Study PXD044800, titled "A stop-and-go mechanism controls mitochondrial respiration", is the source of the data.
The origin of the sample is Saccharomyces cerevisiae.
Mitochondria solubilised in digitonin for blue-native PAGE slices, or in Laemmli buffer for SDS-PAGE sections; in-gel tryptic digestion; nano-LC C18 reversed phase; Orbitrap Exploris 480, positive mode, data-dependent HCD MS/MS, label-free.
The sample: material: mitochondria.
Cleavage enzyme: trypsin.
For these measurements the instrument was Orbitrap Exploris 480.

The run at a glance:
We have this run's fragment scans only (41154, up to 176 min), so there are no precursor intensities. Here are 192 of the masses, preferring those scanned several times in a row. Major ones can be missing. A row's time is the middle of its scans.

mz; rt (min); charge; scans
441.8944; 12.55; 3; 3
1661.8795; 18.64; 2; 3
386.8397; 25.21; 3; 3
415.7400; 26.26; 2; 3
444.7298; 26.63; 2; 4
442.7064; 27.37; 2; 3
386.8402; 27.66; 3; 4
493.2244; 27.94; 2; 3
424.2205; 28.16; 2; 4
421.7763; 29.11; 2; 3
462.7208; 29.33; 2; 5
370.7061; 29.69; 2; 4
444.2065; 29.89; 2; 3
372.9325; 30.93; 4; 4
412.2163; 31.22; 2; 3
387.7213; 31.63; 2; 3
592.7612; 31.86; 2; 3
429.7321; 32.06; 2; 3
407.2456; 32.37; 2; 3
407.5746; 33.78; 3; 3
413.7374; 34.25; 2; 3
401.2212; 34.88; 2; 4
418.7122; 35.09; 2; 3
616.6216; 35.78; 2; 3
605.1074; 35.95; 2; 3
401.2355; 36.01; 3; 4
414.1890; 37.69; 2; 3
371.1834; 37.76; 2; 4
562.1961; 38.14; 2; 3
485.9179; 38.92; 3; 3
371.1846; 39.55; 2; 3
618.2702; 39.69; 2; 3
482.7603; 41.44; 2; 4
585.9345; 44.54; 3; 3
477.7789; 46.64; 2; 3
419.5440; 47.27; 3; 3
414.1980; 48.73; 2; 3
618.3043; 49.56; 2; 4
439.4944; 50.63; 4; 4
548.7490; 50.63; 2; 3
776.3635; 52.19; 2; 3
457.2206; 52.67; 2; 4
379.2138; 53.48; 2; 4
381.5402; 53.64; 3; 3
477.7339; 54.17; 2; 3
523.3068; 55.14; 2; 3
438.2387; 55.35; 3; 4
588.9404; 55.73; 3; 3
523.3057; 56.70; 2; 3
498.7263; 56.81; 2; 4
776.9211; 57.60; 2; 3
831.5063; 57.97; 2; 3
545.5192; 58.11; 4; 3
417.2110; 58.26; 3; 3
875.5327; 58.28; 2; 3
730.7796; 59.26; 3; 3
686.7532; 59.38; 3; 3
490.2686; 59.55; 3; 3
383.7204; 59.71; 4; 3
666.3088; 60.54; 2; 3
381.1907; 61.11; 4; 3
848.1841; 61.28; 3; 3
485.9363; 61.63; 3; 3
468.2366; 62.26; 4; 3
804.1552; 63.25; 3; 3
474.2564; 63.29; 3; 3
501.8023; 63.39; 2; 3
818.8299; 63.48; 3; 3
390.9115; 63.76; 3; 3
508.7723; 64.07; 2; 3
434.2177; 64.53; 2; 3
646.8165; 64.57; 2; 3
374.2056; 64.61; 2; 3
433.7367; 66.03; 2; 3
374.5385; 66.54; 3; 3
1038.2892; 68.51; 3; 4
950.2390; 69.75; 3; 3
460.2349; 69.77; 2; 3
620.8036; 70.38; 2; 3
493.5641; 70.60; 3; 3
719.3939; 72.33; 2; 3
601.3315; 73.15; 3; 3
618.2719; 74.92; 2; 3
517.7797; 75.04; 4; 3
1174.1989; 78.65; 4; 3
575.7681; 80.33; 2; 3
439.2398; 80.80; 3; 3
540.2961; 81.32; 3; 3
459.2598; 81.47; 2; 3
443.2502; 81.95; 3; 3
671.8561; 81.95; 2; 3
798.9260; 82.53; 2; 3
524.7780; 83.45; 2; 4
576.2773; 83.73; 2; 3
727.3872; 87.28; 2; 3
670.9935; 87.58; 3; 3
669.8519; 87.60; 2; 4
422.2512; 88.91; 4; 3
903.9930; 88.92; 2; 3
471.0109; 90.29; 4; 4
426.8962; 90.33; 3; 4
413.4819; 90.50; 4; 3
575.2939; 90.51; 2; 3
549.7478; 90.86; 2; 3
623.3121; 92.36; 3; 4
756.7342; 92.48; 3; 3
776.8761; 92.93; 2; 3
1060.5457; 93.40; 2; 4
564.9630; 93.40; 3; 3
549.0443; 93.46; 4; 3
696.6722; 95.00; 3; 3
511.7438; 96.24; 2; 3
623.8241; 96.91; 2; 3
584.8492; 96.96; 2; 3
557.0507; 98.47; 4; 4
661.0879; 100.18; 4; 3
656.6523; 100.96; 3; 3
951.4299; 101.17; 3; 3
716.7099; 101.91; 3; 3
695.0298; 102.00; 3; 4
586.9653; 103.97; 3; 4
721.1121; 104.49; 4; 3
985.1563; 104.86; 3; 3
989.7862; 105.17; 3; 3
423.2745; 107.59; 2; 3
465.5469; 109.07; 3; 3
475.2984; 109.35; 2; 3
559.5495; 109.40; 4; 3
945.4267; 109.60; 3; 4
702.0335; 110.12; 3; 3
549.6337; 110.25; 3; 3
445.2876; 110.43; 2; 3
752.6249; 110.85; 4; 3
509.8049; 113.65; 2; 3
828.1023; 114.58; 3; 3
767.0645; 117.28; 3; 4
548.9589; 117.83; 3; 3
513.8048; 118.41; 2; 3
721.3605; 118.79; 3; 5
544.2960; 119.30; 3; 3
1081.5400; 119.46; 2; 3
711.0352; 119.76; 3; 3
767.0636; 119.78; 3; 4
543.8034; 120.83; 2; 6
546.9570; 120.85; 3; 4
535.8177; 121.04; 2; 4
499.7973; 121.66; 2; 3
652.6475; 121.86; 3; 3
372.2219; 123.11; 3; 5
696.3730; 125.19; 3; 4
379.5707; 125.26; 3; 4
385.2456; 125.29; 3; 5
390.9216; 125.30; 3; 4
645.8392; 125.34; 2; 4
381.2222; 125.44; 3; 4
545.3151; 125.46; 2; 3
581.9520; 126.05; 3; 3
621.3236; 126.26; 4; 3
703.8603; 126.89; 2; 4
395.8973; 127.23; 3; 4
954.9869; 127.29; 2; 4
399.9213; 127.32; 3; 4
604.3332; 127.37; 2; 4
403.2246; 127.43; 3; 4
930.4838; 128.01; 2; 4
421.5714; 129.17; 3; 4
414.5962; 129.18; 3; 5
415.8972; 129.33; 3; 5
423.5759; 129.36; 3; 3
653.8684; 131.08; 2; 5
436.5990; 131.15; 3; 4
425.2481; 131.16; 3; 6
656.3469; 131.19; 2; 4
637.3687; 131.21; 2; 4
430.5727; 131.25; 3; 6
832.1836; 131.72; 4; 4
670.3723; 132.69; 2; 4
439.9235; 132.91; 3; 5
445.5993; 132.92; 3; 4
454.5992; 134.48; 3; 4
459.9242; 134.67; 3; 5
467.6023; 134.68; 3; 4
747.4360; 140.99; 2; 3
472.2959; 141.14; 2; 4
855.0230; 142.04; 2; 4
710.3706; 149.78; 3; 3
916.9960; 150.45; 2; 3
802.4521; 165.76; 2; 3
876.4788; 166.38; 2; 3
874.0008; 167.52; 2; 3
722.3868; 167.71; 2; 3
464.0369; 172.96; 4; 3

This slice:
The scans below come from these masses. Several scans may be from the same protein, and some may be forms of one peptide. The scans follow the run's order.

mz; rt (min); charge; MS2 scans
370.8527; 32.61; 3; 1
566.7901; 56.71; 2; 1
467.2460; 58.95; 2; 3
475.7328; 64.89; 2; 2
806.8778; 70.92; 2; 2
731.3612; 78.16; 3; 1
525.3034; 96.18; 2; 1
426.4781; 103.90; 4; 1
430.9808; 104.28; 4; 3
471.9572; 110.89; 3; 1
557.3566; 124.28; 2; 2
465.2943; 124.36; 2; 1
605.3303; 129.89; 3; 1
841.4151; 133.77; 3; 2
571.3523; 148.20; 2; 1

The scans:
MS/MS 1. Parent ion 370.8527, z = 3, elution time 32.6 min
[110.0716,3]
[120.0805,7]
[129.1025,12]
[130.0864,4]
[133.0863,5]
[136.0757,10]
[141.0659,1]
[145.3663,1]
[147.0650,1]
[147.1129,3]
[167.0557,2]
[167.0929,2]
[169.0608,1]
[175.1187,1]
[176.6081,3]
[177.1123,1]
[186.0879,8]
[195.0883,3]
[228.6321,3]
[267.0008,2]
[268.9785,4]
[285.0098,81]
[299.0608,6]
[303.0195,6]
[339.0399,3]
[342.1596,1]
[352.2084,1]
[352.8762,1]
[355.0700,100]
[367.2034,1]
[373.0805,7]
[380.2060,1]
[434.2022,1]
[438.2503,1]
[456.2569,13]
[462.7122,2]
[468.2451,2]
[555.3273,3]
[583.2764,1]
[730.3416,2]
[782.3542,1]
First choice: GKGHFDTGYK via the M+1 peak (prob. 90%)
Matched peaks: 110.07 = immonium H, 120.08 = immonium F, 129.10 = y1-18, 130.09 = y1-17, 136.08 = immonium Y, 147.11 = y1, 352.21 = a4, 367.20 = y3, 380.21 = b4, 434.20 = y7(2+), 462.71 = y8(2+), 468.25 = y4, 583.28 = y5, 730.34 = y6, 782.35 = b8-18

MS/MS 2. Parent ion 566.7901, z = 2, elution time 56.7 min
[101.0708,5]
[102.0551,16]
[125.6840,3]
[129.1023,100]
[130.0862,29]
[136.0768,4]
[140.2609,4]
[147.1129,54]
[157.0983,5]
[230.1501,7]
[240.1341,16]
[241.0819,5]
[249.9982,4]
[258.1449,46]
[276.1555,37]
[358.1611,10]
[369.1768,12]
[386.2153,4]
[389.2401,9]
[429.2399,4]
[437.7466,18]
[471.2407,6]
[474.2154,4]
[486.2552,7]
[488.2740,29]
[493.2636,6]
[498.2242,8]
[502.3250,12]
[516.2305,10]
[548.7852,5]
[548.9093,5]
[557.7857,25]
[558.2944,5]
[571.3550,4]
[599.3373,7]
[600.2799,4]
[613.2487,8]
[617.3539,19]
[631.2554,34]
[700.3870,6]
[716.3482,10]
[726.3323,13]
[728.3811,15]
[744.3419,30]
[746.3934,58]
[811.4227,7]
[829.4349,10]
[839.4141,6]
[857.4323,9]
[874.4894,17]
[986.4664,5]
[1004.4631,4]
First choice: [+27.9949]-ETKEDLIEK (prob. 90%)
Matched peaks: 102.06 = immonium E, 129.10 = y1-18, 130.09 = y1-17, 147.11 = y1, 230.15 = int. TK, 241.08 = b2-18, 258.14 = y2-18, 276.16 = y2, 358.16 = int. EDL, 369.18 = b3-18, 389.24 = y3, 437.75 = y7(2+), 486.26 = int. KEDL, 488.27 = y8(2+), 498.22 = b4-18, 502.33 = y4, 516.23 = b4, 557.79 = precursor-18(2+), 599.34 = y5-18, 613.25 = b5-18, 617.35 = y5, 631.26 = b5, 716.35 = a6, 726.33 = b6-18, 728.38 = y6-18, 744.34 = b6, 746.39 = y6, 829.43 = a7, 839.41 = b7-18, 857.43 = b7, 874.49 = y7, 986.47 = b8

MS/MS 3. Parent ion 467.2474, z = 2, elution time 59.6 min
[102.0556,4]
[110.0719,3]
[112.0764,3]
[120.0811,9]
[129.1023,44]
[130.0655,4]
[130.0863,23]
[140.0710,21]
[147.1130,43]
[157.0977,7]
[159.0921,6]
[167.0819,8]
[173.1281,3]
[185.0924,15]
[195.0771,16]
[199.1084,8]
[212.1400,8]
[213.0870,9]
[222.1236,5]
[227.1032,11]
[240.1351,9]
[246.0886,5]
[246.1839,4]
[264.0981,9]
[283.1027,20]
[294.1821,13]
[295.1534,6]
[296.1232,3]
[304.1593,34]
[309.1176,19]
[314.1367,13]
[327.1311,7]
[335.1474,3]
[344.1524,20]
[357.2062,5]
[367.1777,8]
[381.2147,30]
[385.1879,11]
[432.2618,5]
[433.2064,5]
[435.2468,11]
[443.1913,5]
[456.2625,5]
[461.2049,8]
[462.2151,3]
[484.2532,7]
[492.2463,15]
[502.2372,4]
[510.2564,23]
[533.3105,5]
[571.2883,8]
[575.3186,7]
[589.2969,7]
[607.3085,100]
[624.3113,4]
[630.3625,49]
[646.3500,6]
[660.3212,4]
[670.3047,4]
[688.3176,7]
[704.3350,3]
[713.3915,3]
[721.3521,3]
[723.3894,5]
First choice: [+27.9949]-KM[+15.9949]PTWVK (prob. 85%); alternatively none of these (prob. 15%)
Matched peaks: 129.10 = a1, 130.09 = y1-17, 147.11 = y1, 157.10 = b1, 159.09 = immonium W, 240.14 = b2-64, 246.18 = y2, 385.19 = b6-18(2+), 432.26 = y3, 435.25 = precursor-64(2+), 502.24 = b4, 533.31 = y4, 630.36 = y5, 660.32 = a5, 670.30 = b5-18, 688.32 = b5, 723.39 = b6-64

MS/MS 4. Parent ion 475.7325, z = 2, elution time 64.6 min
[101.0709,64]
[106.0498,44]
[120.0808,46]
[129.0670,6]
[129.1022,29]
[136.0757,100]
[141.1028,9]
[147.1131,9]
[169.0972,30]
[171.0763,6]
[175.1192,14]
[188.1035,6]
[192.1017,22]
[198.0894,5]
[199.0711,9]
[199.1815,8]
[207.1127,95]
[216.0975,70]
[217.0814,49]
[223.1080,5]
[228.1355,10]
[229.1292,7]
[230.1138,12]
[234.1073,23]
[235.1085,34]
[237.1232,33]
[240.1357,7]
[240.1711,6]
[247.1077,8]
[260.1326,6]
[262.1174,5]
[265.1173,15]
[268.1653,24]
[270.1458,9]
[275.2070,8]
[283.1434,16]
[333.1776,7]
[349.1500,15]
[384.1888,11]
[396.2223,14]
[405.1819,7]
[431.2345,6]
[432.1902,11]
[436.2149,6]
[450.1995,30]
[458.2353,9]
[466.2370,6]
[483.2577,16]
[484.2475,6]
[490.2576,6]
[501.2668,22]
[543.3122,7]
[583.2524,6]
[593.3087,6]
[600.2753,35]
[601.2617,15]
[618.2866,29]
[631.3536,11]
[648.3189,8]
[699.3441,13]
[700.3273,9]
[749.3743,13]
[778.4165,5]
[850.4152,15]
First choice: SFNTPAVQS (prob. 99%)
Matched peaks: 101.07 = immonium Q, 106.05 = y1, 120.08 = immonium F, 141.10 = int. PA-28, 169.10 = int. PA, 207.11 = a2, 216.10 = y2-18, 217.08 = y2-17, 228.14 = int. VQ, 234.11 = y2, 235.11 = b2, 262.12 = int. FN, 268.17 = int. PAV, 270.15 = int. TPA, 333.18 = y3, 349.15 = b3, 384.19 = int. NTPA, 396.22 = int. PAVQ, 432.19 = b4-18, 450.20 = b4, 483.26 = y5-18, 484.25 = y5-17, 501.27 = y5, 600.28 = b6-18, 601.26 = b6-17, 618.29 = b6, 699.34 = b7-18, 700.33 = b7-17

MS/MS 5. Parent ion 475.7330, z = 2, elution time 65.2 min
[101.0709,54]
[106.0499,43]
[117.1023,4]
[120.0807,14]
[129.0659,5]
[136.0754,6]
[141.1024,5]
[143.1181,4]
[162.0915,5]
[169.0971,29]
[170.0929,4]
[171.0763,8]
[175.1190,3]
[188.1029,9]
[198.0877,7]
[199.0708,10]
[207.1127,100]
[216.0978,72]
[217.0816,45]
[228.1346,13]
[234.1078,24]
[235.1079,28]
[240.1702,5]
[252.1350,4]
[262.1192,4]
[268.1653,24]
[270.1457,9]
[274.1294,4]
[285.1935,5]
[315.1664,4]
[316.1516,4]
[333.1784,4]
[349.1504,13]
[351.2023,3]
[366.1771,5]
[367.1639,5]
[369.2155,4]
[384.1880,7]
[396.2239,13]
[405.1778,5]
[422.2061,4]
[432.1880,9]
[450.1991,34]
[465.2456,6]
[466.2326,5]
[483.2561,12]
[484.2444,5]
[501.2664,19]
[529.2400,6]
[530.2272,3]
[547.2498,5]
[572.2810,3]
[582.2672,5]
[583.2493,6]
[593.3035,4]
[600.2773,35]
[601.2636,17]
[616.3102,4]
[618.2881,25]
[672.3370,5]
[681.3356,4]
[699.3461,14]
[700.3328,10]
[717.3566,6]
Same precursor as scan 4. Recurring here: that scan's b2, b3, b4, b6, y1, y2, y3 and y5.
First choice: SFNTPAVQS (prob. 99%)
Matched peaks: 101.07 = immonium Q, 106.05 = y1, 120.08 = immonium F, 141.10 = int. PA-28, 169.10 = int. PA, 207.11 = a2, 216.10 = y2-18, 217.08 = y2-17, 228.13 = int. VQ, 234.11 = y2, 235.11 = b2, 252.14 = int. TPA-18, 262.12 = int. FN, 268.17 = int. PAV, 270.15 = int. TPA, 315.17 = y3-18, 316.15 = y3-17, 333.18 = y3, 349.15 = b3, 369.22 = int. TPAV, 384.19 = int. NTPA, 396.22 = int. PAVQ, 422.21 = a4, 432.19 = b4-18, 450.20 = b4, 483.26 = y5-18, 484.24 = y5-17, 501.27 = y5, 529.24 = b5-18, 530.23 = b5-17, 547.25 = b5, 600.28 = b6-18, 601.26 = b6-17, 618.29 = b6, 699.35 = b7-18, 700.33 = b7-17, 717.36 = b7

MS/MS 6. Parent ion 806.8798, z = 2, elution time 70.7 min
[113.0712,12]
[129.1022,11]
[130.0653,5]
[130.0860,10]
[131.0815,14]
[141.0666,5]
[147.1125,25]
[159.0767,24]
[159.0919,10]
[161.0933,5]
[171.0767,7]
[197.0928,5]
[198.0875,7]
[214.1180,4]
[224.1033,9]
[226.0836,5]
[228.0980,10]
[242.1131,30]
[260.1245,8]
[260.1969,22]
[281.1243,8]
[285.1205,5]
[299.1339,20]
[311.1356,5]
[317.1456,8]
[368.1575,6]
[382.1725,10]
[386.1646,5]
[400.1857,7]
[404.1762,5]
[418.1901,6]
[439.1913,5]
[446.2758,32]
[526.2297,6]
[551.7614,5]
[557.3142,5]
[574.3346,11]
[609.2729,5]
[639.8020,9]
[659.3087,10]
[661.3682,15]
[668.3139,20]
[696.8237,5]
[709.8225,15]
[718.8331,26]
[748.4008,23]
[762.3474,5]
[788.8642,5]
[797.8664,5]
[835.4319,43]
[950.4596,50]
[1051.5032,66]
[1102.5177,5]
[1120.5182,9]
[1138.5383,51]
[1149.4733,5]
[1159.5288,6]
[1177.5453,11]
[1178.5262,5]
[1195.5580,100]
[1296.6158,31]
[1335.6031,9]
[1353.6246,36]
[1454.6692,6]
First choice: ASTGTGSTDSSSQWLK (prob. 99%)
Matched peaks: 129.10 = y1-18, 130.09 = y1-17, 131.08 = a2, 141.07 = b2-18, 147.11 = y1, 159.08 = b2, 159.09 = immonium W, 242.11 = b3-18, 260.12 = b3, 260.20 = y2, 299.13 = b4-18, 317.15 = b4, 400.19 = b5-18, 418.19 = b5, 446.28 = y3, 557.31 = y4-17, 574.33 = y4, 639.80 = y12-18(2+), 661.37 = y5, 668.31 = y13-18(2+), 718.83 = y14-18(2+), 748.40 = y6, 762.35 = y15-18(2+), 797.87 = precursor-18(2+), 835.43 = y7, 950.46 = y8, 1051.50 = y9, 1120.52 = y10-18, 1138.54 = y10, 1149.47 = b13-18, 1177.55 = y11-18, 1178.53 = y11-17, 1195.56 = y11, 1296.62 = y12, 1335.60 = y13-18, 1353.62 = y13, 1454.67 = y14

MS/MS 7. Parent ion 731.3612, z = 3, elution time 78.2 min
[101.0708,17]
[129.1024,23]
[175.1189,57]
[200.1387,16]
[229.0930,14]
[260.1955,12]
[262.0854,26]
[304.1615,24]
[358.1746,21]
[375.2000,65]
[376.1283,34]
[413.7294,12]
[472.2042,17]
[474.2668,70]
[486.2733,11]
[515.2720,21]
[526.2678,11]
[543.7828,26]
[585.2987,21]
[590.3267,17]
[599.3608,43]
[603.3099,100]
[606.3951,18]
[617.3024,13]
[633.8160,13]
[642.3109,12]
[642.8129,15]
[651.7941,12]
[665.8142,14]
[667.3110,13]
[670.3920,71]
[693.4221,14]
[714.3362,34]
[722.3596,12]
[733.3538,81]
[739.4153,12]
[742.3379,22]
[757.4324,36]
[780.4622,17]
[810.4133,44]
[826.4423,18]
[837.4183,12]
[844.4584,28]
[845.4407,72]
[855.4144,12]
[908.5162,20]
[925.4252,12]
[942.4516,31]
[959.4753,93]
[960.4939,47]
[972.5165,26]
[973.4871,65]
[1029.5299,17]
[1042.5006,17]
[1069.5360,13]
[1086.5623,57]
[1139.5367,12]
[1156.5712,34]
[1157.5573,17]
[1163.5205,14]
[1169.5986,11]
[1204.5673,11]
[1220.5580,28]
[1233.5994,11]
First choice: KPM[+15.9949]IIASSQGGM[+15.9949]NIEEVAER (prob. 99%)
Matched peaks: 101.07 = immonium Q, 175.12 = y1, 262.09 = int. M[+15.9949]N, 304.16 = y2, 358.17 = y3-17, 375.20 = y3, 376.13 = int. GGM[+15.9949]N, 413.73 = b8-18(2+), 474.27 = y4, 486.27 = b4, 515.27 = b10(2+), 543.78 = b11(2+), 585.30 = y5-18, 599.36 = b5, 603.31 = y5, 606.40 = b6-64, 617.30 = b12(2+), 665.81 = b13-17(2+), 670.39 = b6, 714.34 = y6-18, 722.36 = b14-17(2+), 739.42 = b7-18, 757.43 = b7, 780.46 = b8-64, 826.44 = b8-18, 844.46 = b8, 845.44 = y7, 908.52 = b9-64, 942.45 = y8-17, 959.48 = y8, 972.52 = b9, 1029.53 = b10, 1069.54 = b11-17, 1086.56 = b11, 1163.52 = y10, 1169.60 = b12-64, 1220.56 = y11, 1233.60 = b12

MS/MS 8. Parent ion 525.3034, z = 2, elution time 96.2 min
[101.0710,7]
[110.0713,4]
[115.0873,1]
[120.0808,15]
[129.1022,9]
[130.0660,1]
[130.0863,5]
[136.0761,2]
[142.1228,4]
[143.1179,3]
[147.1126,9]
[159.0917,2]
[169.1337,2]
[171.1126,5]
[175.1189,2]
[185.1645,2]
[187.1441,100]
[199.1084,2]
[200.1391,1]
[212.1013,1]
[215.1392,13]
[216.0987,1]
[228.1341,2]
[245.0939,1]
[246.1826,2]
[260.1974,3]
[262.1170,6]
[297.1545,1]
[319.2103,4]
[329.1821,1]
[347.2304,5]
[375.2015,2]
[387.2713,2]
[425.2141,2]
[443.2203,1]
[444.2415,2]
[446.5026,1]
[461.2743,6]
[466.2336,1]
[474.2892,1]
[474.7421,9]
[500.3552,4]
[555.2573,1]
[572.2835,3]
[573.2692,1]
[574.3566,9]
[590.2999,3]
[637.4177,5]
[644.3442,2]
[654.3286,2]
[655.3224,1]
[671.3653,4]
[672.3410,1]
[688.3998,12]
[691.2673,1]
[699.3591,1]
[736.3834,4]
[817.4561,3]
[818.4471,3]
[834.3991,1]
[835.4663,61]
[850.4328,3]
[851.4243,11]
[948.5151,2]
First choice: TIFNLNTVK (prob. 99%)
Matched peaks: 120.08 = immonium F, 129.10 = y1-18, 130.09 = y1-17, 147.11 = y1, 187.14 = a2, 200.14 = int. NL-28, 215.14 = b2, 216.10 = int. NT, 228.13 = int. NL, 246.18 = y2, 262.12 = int. FN, 329.18 = int. LNT, 347.23 = y3, 375.20 = int. IFN, 444.24 = y4-17, 461.27 = y4, 574.36 = y5, 671.37 = y6-17, 688.40 = y6, 817.46 = y7-18, 818.45 = y7-17, 835.47 = y7

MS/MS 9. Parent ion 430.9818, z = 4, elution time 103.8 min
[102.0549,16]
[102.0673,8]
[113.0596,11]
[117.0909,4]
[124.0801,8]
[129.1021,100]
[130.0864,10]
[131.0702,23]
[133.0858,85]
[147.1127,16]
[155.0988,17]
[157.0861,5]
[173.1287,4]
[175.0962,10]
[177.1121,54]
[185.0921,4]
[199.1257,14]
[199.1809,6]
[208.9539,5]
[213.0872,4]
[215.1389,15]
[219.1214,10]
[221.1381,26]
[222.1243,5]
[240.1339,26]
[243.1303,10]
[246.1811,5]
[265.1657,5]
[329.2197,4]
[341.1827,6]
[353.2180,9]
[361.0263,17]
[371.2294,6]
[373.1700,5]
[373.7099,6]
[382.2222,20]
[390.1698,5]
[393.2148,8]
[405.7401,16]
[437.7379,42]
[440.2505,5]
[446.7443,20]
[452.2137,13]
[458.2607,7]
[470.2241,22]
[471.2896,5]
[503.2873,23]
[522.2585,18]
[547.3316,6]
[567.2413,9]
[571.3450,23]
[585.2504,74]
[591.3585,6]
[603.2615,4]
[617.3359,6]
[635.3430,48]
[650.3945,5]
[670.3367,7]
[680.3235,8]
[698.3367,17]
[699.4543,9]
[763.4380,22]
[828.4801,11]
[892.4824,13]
First choice: ETKEDLIEKLEM[+15.9949]VK (prob. 99%)
Matched peaks: 102.05 = a1, 129.10 = y1-18, 130.09 = y1-17, 147.11 = y1, 213.09 = b2-18, 246.18 = y2, 329.22 = y3-64, 341.18 = b3-18, 353.22 = int. IEK-18, 371.23 = int. IEK, 373.17 = int. KED, 373.71 = y6-17(2+), 382.22 = y6(2+), 390.17 = int. LEM[+15.9949], 393.21 = y3, 437.74 = y7-18(2+), 446.74 = y7(2+), 458.26 = y4-64, 470.22 = b4-18, 471.29 = y8-64(2+), 503.29 = y8(2+), 522.26 = y4, 571.35 = y5-64, 585.25 = b5-18, 603.26 = b5, 617.34 = y10(2+), 635.34 = y5, 698.34 = b6-18, 763.44 = y6, 828.48 = y7-64, 892.48 = y7

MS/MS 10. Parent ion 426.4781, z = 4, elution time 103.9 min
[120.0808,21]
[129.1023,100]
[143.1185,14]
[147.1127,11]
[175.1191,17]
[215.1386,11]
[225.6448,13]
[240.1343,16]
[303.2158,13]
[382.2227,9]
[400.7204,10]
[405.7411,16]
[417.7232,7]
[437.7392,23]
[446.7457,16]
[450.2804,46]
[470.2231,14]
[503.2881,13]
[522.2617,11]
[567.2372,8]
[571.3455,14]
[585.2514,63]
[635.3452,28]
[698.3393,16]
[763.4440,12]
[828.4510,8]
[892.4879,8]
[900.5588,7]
Against scan 9, the neutral mass is about 18.01 Da lighter. Shared peaks include that scan's y1, y4, y5, y6, y6(2+), y7, y7(2+) and y8(2+). Moved by the same mass: scan 9's b5 to 585.25.
First choice: [-18.0106]-ETKEDLIEKLEM[+15.9949]VK (prob. 70%); alternatively none of these (prob. 30%)
Matched peaks: 129.10 = y1-18, 147.11 = y1, 382.22 = y6(2+), 437.74 = y7-18(2+), 446.75 = y7(2+), 470.22 = b4, 503.29 = y8(2+), 522.26 = y4, 567.24 = b5-18, 571.35 = y5-64, 585.25 = b5, 635.35 = y5, 698.34 = b6, 763.44 = y6, 892.49 = y7

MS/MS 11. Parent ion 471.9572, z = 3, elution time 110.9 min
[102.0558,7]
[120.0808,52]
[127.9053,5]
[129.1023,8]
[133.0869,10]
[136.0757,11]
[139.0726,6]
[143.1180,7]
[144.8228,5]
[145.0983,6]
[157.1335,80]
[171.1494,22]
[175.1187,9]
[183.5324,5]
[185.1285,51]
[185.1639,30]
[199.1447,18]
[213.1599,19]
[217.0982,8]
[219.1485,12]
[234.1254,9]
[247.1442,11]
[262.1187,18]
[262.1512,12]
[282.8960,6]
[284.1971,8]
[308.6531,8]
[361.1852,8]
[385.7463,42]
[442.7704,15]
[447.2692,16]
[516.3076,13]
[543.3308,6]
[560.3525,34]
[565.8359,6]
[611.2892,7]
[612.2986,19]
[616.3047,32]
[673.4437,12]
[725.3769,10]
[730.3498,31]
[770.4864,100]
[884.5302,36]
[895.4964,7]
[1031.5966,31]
First choice: ALVVFNPLLK[+57.0215]SR (prob. 90%)
Matched peaks: 120.08 = immonium F, 157.13 = a2, 171.15 = int. VV-28, 175.12 = y1, 185.13 = b2, 185.16 = int. LV-28, 199.14 = int. VV, 213.16 = int. LV, 219.15 = int. VF-28, 234.13 = int. FN-28, 247.14 = int. VF, 262.12 = int. FN, 262.15 = y2, 284.20 = b3, 361.19 = int. VFN, 385.75 = y6(2+), 442.77 = y7(2+), 447.27 = y3, 516.31 = y8(2+), 543.33 = y4-17, 560.35 = y4, 565.84 = y9(2+), 673.44 = y5, 770.49 = y6, 884.53 = y7, 1031.60 = y8

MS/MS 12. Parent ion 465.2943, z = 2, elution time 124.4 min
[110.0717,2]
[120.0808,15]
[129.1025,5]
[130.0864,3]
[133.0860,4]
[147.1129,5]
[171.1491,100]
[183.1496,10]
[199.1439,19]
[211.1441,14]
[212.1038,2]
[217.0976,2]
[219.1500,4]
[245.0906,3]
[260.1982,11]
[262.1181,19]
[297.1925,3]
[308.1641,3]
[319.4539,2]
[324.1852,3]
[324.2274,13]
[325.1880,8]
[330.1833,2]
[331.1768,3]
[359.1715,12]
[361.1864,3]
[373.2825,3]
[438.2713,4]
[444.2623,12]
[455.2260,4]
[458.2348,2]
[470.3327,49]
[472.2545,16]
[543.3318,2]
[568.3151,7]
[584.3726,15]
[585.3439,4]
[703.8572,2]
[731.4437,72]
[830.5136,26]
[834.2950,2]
First choice: VVFNPLLK (prob. 99%)
Matched peaks: 120.08 = immonium F, 129.10 = y1-18, 130.09 = y1-17, 147.11 = y1, 171.15 = a2, 183.15 = int. PL-28, 199.14 = b2, 211.14 = int. PL, 212.10 = int. NP, 260.20 = y2, 262.12 = int. FN, 324.23 = int. PLL, 325.19 = int. NPL, 359.17 = int. FNP, 361.19 = int. VFN, 373.28 = y3, 438.27 = int. NPLL, 470.33 = y4, 472.25 = int. FNPL, 584.37 = y5, 731.44 = y6, 830.51 = y7

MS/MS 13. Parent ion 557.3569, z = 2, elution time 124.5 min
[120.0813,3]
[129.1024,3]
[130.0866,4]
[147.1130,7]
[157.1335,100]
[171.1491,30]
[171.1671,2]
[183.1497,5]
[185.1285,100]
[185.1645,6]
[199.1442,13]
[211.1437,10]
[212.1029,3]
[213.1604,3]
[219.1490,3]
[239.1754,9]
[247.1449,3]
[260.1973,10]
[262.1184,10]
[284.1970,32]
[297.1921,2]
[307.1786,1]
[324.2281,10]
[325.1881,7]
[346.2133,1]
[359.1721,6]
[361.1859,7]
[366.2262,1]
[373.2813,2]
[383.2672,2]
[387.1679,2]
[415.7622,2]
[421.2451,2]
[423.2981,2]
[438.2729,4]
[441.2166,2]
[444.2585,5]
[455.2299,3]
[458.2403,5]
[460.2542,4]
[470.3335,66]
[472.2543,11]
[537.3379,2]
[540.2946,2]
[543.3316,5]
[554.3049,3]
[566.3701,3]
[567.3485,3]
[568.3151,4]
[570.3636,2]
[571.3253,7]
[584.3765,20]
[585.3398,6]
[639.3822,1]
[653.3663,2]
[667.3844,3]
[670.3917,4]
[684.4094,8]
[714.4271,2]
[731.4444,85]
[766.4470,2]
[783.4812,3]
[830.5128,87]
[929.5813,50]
Compared with scan 12, the neutral mass is about 184.13 Da heavier. The peaks in common include scan 12's y1, y2, y3, y4, y5, y6 and y7. Moved by the same mass: scan 12's b2 to 383.27 (b4 here).
First choice: ALVVFNPLLK (prob. 99%)
Matched peaks: 120.08 = immonium F, 129.10 = y1-18, 130.09 = y1-17, 147.11 = y1, 157.13 = a2, 171.15 = int. VV-28, 183.15 = int. PL-28, 185.13 = b2, 185.16 = int. LV-28, 199.14 = int. VV, 211.14 = int. PL, 212.10 = int. NP, 213.16 = int. LV, 219.15 = int. VF-28, 247.14 = int. VF, 260.20 = y2, 262.12 = int. FN, 284.20 = b3, 324.23 = int. PLL, 325.19 = int. NPL, 346.21 = int. VVF, 359.17 = int. FNP, 361.19 = int. VFN, 366.23 = y6(2+), 373.28 = y3, 383.27 = b4, 415.76 = y7(2+), 438.27 = int. NPLL, 458.24 = int. VFNP, 460.25 = int. VVFN, 470.33 = y4, 472.25 = int. FNPL, 567.35 = y5-17, 584.38 = y5, 731.44 = y6, 830.51 = y7, 929.58 = y8

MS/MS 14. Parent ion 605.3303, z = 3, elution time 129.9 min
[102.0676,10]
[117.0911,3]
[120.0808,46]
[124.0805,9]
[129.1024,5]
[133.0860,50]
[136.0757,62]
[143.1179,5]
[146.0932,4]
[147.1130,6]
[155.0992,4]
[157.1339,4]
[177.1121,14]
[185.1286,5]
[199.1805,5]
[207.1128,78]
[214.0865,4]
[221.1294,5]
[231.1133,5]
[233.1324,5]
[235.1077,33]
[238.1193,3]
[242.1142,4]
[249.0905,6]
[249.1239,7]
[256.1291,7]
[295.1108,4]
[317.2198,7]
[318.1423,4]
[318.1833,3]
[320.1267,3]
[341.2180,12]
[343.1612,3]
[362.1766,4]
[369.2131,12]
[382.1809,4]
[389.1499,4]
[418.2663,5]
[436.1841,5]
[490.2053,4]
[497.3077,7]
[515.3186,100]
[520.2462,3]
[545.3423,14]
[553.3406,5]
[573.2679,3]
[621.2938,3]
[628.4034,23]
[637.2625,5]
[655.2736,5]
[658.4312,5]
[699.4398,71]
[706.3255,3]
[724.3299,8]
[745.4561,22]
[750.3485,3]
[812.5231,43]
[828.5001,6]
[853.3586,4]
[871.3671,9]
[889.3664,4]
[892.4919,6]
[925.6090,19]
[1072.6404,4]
First choice: AYFTSATM[+15.9949]IIAIPTGIK (prob. 99%)
Matched peaks: 120.08 = immonium F, 129.10 = y1-18, 136.08 = immonium Y, 147.11 = y1, 157.13 = int. IA-28, 185.13 = int. IA, 207.11 = a2, 221.13 = int. FT-28, 231.11 = int. FT-18, 235.11 = b2, 238.12 = int. PTG-18, 249.09 = int. TM[+15.9949], 249.12 = int. FT, 256.13 = int. PTG, 317.22 = y3, 320.13 = int. ATM[+15.9949], 341.22 = y7-18(2+), 362.18 = int. TM[+15.9949]I, 369.21 = int. IPTG, 418.27 = y4, 497.31 = y5-18, 515.32 = y5, 628.40 = y6, 699.44 = y7, 724.33 = b7-18, 812.52 = y8, 871.37 = b8-18, 925.61 = y9, 1072.64 = y10

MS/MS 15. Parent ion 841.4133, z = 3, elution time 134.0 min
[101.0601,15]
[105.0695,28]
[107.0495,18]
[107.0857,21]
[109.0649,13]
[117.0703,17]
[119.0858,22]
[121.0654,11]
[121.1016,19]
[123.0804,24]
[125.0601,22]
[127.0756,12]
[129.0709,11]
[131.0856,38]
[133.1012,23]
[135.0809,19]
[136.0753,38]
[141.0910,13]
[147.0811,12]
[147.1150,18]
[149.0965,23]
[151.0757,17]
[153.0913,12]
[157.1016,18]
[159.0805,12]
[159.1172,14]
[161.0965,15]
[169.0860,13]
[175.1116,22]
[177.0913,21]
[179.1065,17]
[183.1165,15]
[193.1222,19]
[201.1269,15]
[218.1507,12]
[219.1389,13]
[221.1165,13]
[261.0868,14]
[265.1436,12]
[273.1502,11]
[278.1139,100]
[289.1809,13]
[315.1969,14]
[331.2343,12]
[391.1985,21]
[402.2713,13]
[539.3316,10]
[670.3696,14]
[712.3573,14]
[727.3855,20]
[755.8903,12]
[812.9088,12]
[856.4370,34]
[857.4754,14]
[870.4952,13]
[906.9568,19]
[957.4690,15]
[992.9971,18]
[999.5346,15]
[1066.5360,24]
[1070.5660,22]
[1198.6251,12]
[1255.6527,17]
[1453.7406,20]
First choice: YNIFATTSGGGPTGQAESIMHAIAK (prob. 99%)
Matched peaks: 136.08 = immonium Y, 147.12 = y1, 193.12 = y4-17(2+), 201.13 = y2-17, 218.15 = y2, 261.09 = b2-17, 278.11 = b2, 331.23 = y3, 391.20 = b3, 402.27 = y4, 539.33 = y5, 670.37 = y6, 727.39 = y14(2+), 755.89 = y15(2+), 812.91 = y17(2+), 856.44 = y18(2+), 870.50 = y8, 906.96 = y19(2+), 957.47 = y20(2+), 993.00 = y21(2+), 999.53 = y9, 1066.54 = y22(2+), 1070.57 = y10, 1198.63 = y11, 1255.65 = y12, 1453.74 = y14

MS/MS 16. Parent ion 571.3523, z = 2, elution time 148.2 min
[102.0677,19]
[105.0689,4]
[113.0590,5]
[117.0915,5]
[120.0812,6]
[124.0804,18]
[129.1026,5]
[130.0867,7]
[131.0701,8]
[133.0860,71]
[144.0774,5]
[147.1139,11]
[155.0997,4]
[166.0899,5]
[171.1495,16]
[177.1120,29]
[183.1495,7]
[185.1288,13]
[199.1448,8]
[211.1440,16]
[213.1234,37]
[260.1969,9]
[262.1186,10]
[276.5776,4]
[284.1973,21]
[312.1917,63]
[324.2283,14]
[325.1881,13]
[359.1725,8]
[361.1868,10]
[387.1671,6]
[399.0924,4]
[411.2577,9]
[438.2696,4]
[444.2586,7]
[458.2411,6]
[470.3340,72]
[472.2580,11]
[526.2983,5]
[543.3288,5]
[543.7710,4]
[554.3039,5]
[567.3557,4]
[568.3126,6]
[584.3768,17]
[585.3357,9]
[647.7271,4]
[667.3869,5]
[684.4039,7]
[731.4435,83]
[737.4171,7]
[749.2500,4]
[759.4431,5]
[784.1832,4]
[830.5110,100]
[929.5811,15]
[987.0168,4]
Against scan 13, this peptide measures about 27.99 Da heavier. Recurring here: that scan's y1, y2, y4, y5, y6, y7 and y8. Shifted by that mass: that scan's b2 to 213.12, b3 to 312.19, b4 to 411.26.
First choice: [+27.9949]-ALVVFNPLLK (prob. 85%); alternatively none of these (prob. 15%)
Matched peaks: 120.08 = immonium F, 129.10 = y1-18, 130.09 = y1-17, 147.11 = y1, 171.15 = int. VV-28, 183.15 = int. PL-28, 185.13 = a2, 199.14 = int. VV, 211.14 = int. PL, 213.12 = b2, 260.20 = y2, 262.12 = int. FN, 284.20 = a3, 312.19 = b3, 324.23 = int. PLL, 325.19 = int. NPL, 359.17 = int. FNP, 361.19 = int. VFN, 411.26 = b4, 438.27 = int. NPLL, 458.24 = int. VFNP, 470.33 = y4, 472.26 = int. FNPL, 567.36 = y5-17, 584.38 = y5, 731.44 = y6, 830.51 = y7, 929.58 = y8

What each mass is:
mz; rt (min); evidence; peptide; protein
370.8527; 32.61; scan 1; GKGHFDTGYK via the M+1 peak; LSC2
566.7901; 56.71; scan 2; [+27.9949]-ETKEDLIEK; DLD1
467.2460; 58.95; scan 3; [+27.9949]-KM[+15.9949]PTWVK; MRPS9
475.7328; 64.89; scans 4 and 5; SFNTPAVQS; COX1
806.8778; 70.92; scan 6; ASTGTGSTDSSSQWLK; DLD1
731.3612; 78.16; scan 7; KPM[+15.9949]IIASSQGGM[+15.9949]NIEEVAER; LSC2
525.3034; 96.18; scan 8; TIFNLNTVK; COX1
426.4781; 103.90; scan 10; [-18.0106]-ETKEDLIEKLEM[+15.9949]VK (uncertain); DLD1, if the peptide is right
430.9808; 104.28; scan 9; ETKEDLIEKLEM[+15.9949]VK; DLD1
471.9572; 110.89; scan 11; ALVVFNPLLK[+57.0215]SR; MRPS9
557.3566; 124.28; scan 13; ALVVFNPLLK; MRPS9
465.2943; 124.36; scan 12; VVFNPLLK; MRPS9
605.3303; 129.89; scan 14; AYFTSATM[+15.9949]IIAIPTGIK; COX1 (or a close relative)
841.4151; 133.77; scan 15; YNIFATTSGGGPTGQAESIMHAIAK; MRPS9
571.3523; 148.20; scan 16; [+27.9949]-ALVVFNPLLK; MRPS9

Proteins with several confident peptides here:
- Scans 1 and 7: 2 peptides of Succinate--CoA ligase [ADP-forming] subunit beta, mitochondrial (LSC2, P53312). These scans cover residues 85-94 and 157-176 of its 427 residues.
- Scans 2, 6 and 9: 3 peptides of D-lactate dehydrogenase [cytochrome] 1, mitochondrial (DLD1, P32891). These scans cover residues 30-45 and 68-81 of its 587 residues. Scan 10 may belong here too.
- Scans 3, 11, 12, 13, 15 and 16: 5 peptides of Small ribosomal subunit protein uS9m (MRPS9, P38120). These scans cover residues 209-245 and 271-277 of its 278 residues.
- Scans 4, 5, 8 and 14: 3 peptides of Cytochrome c oxidase subunit 1 (COX1, P00401). These scans cover residues 303-319, 502-510 and 526-534 of its 534 residues. 1 of the peptides could also come from a close relative.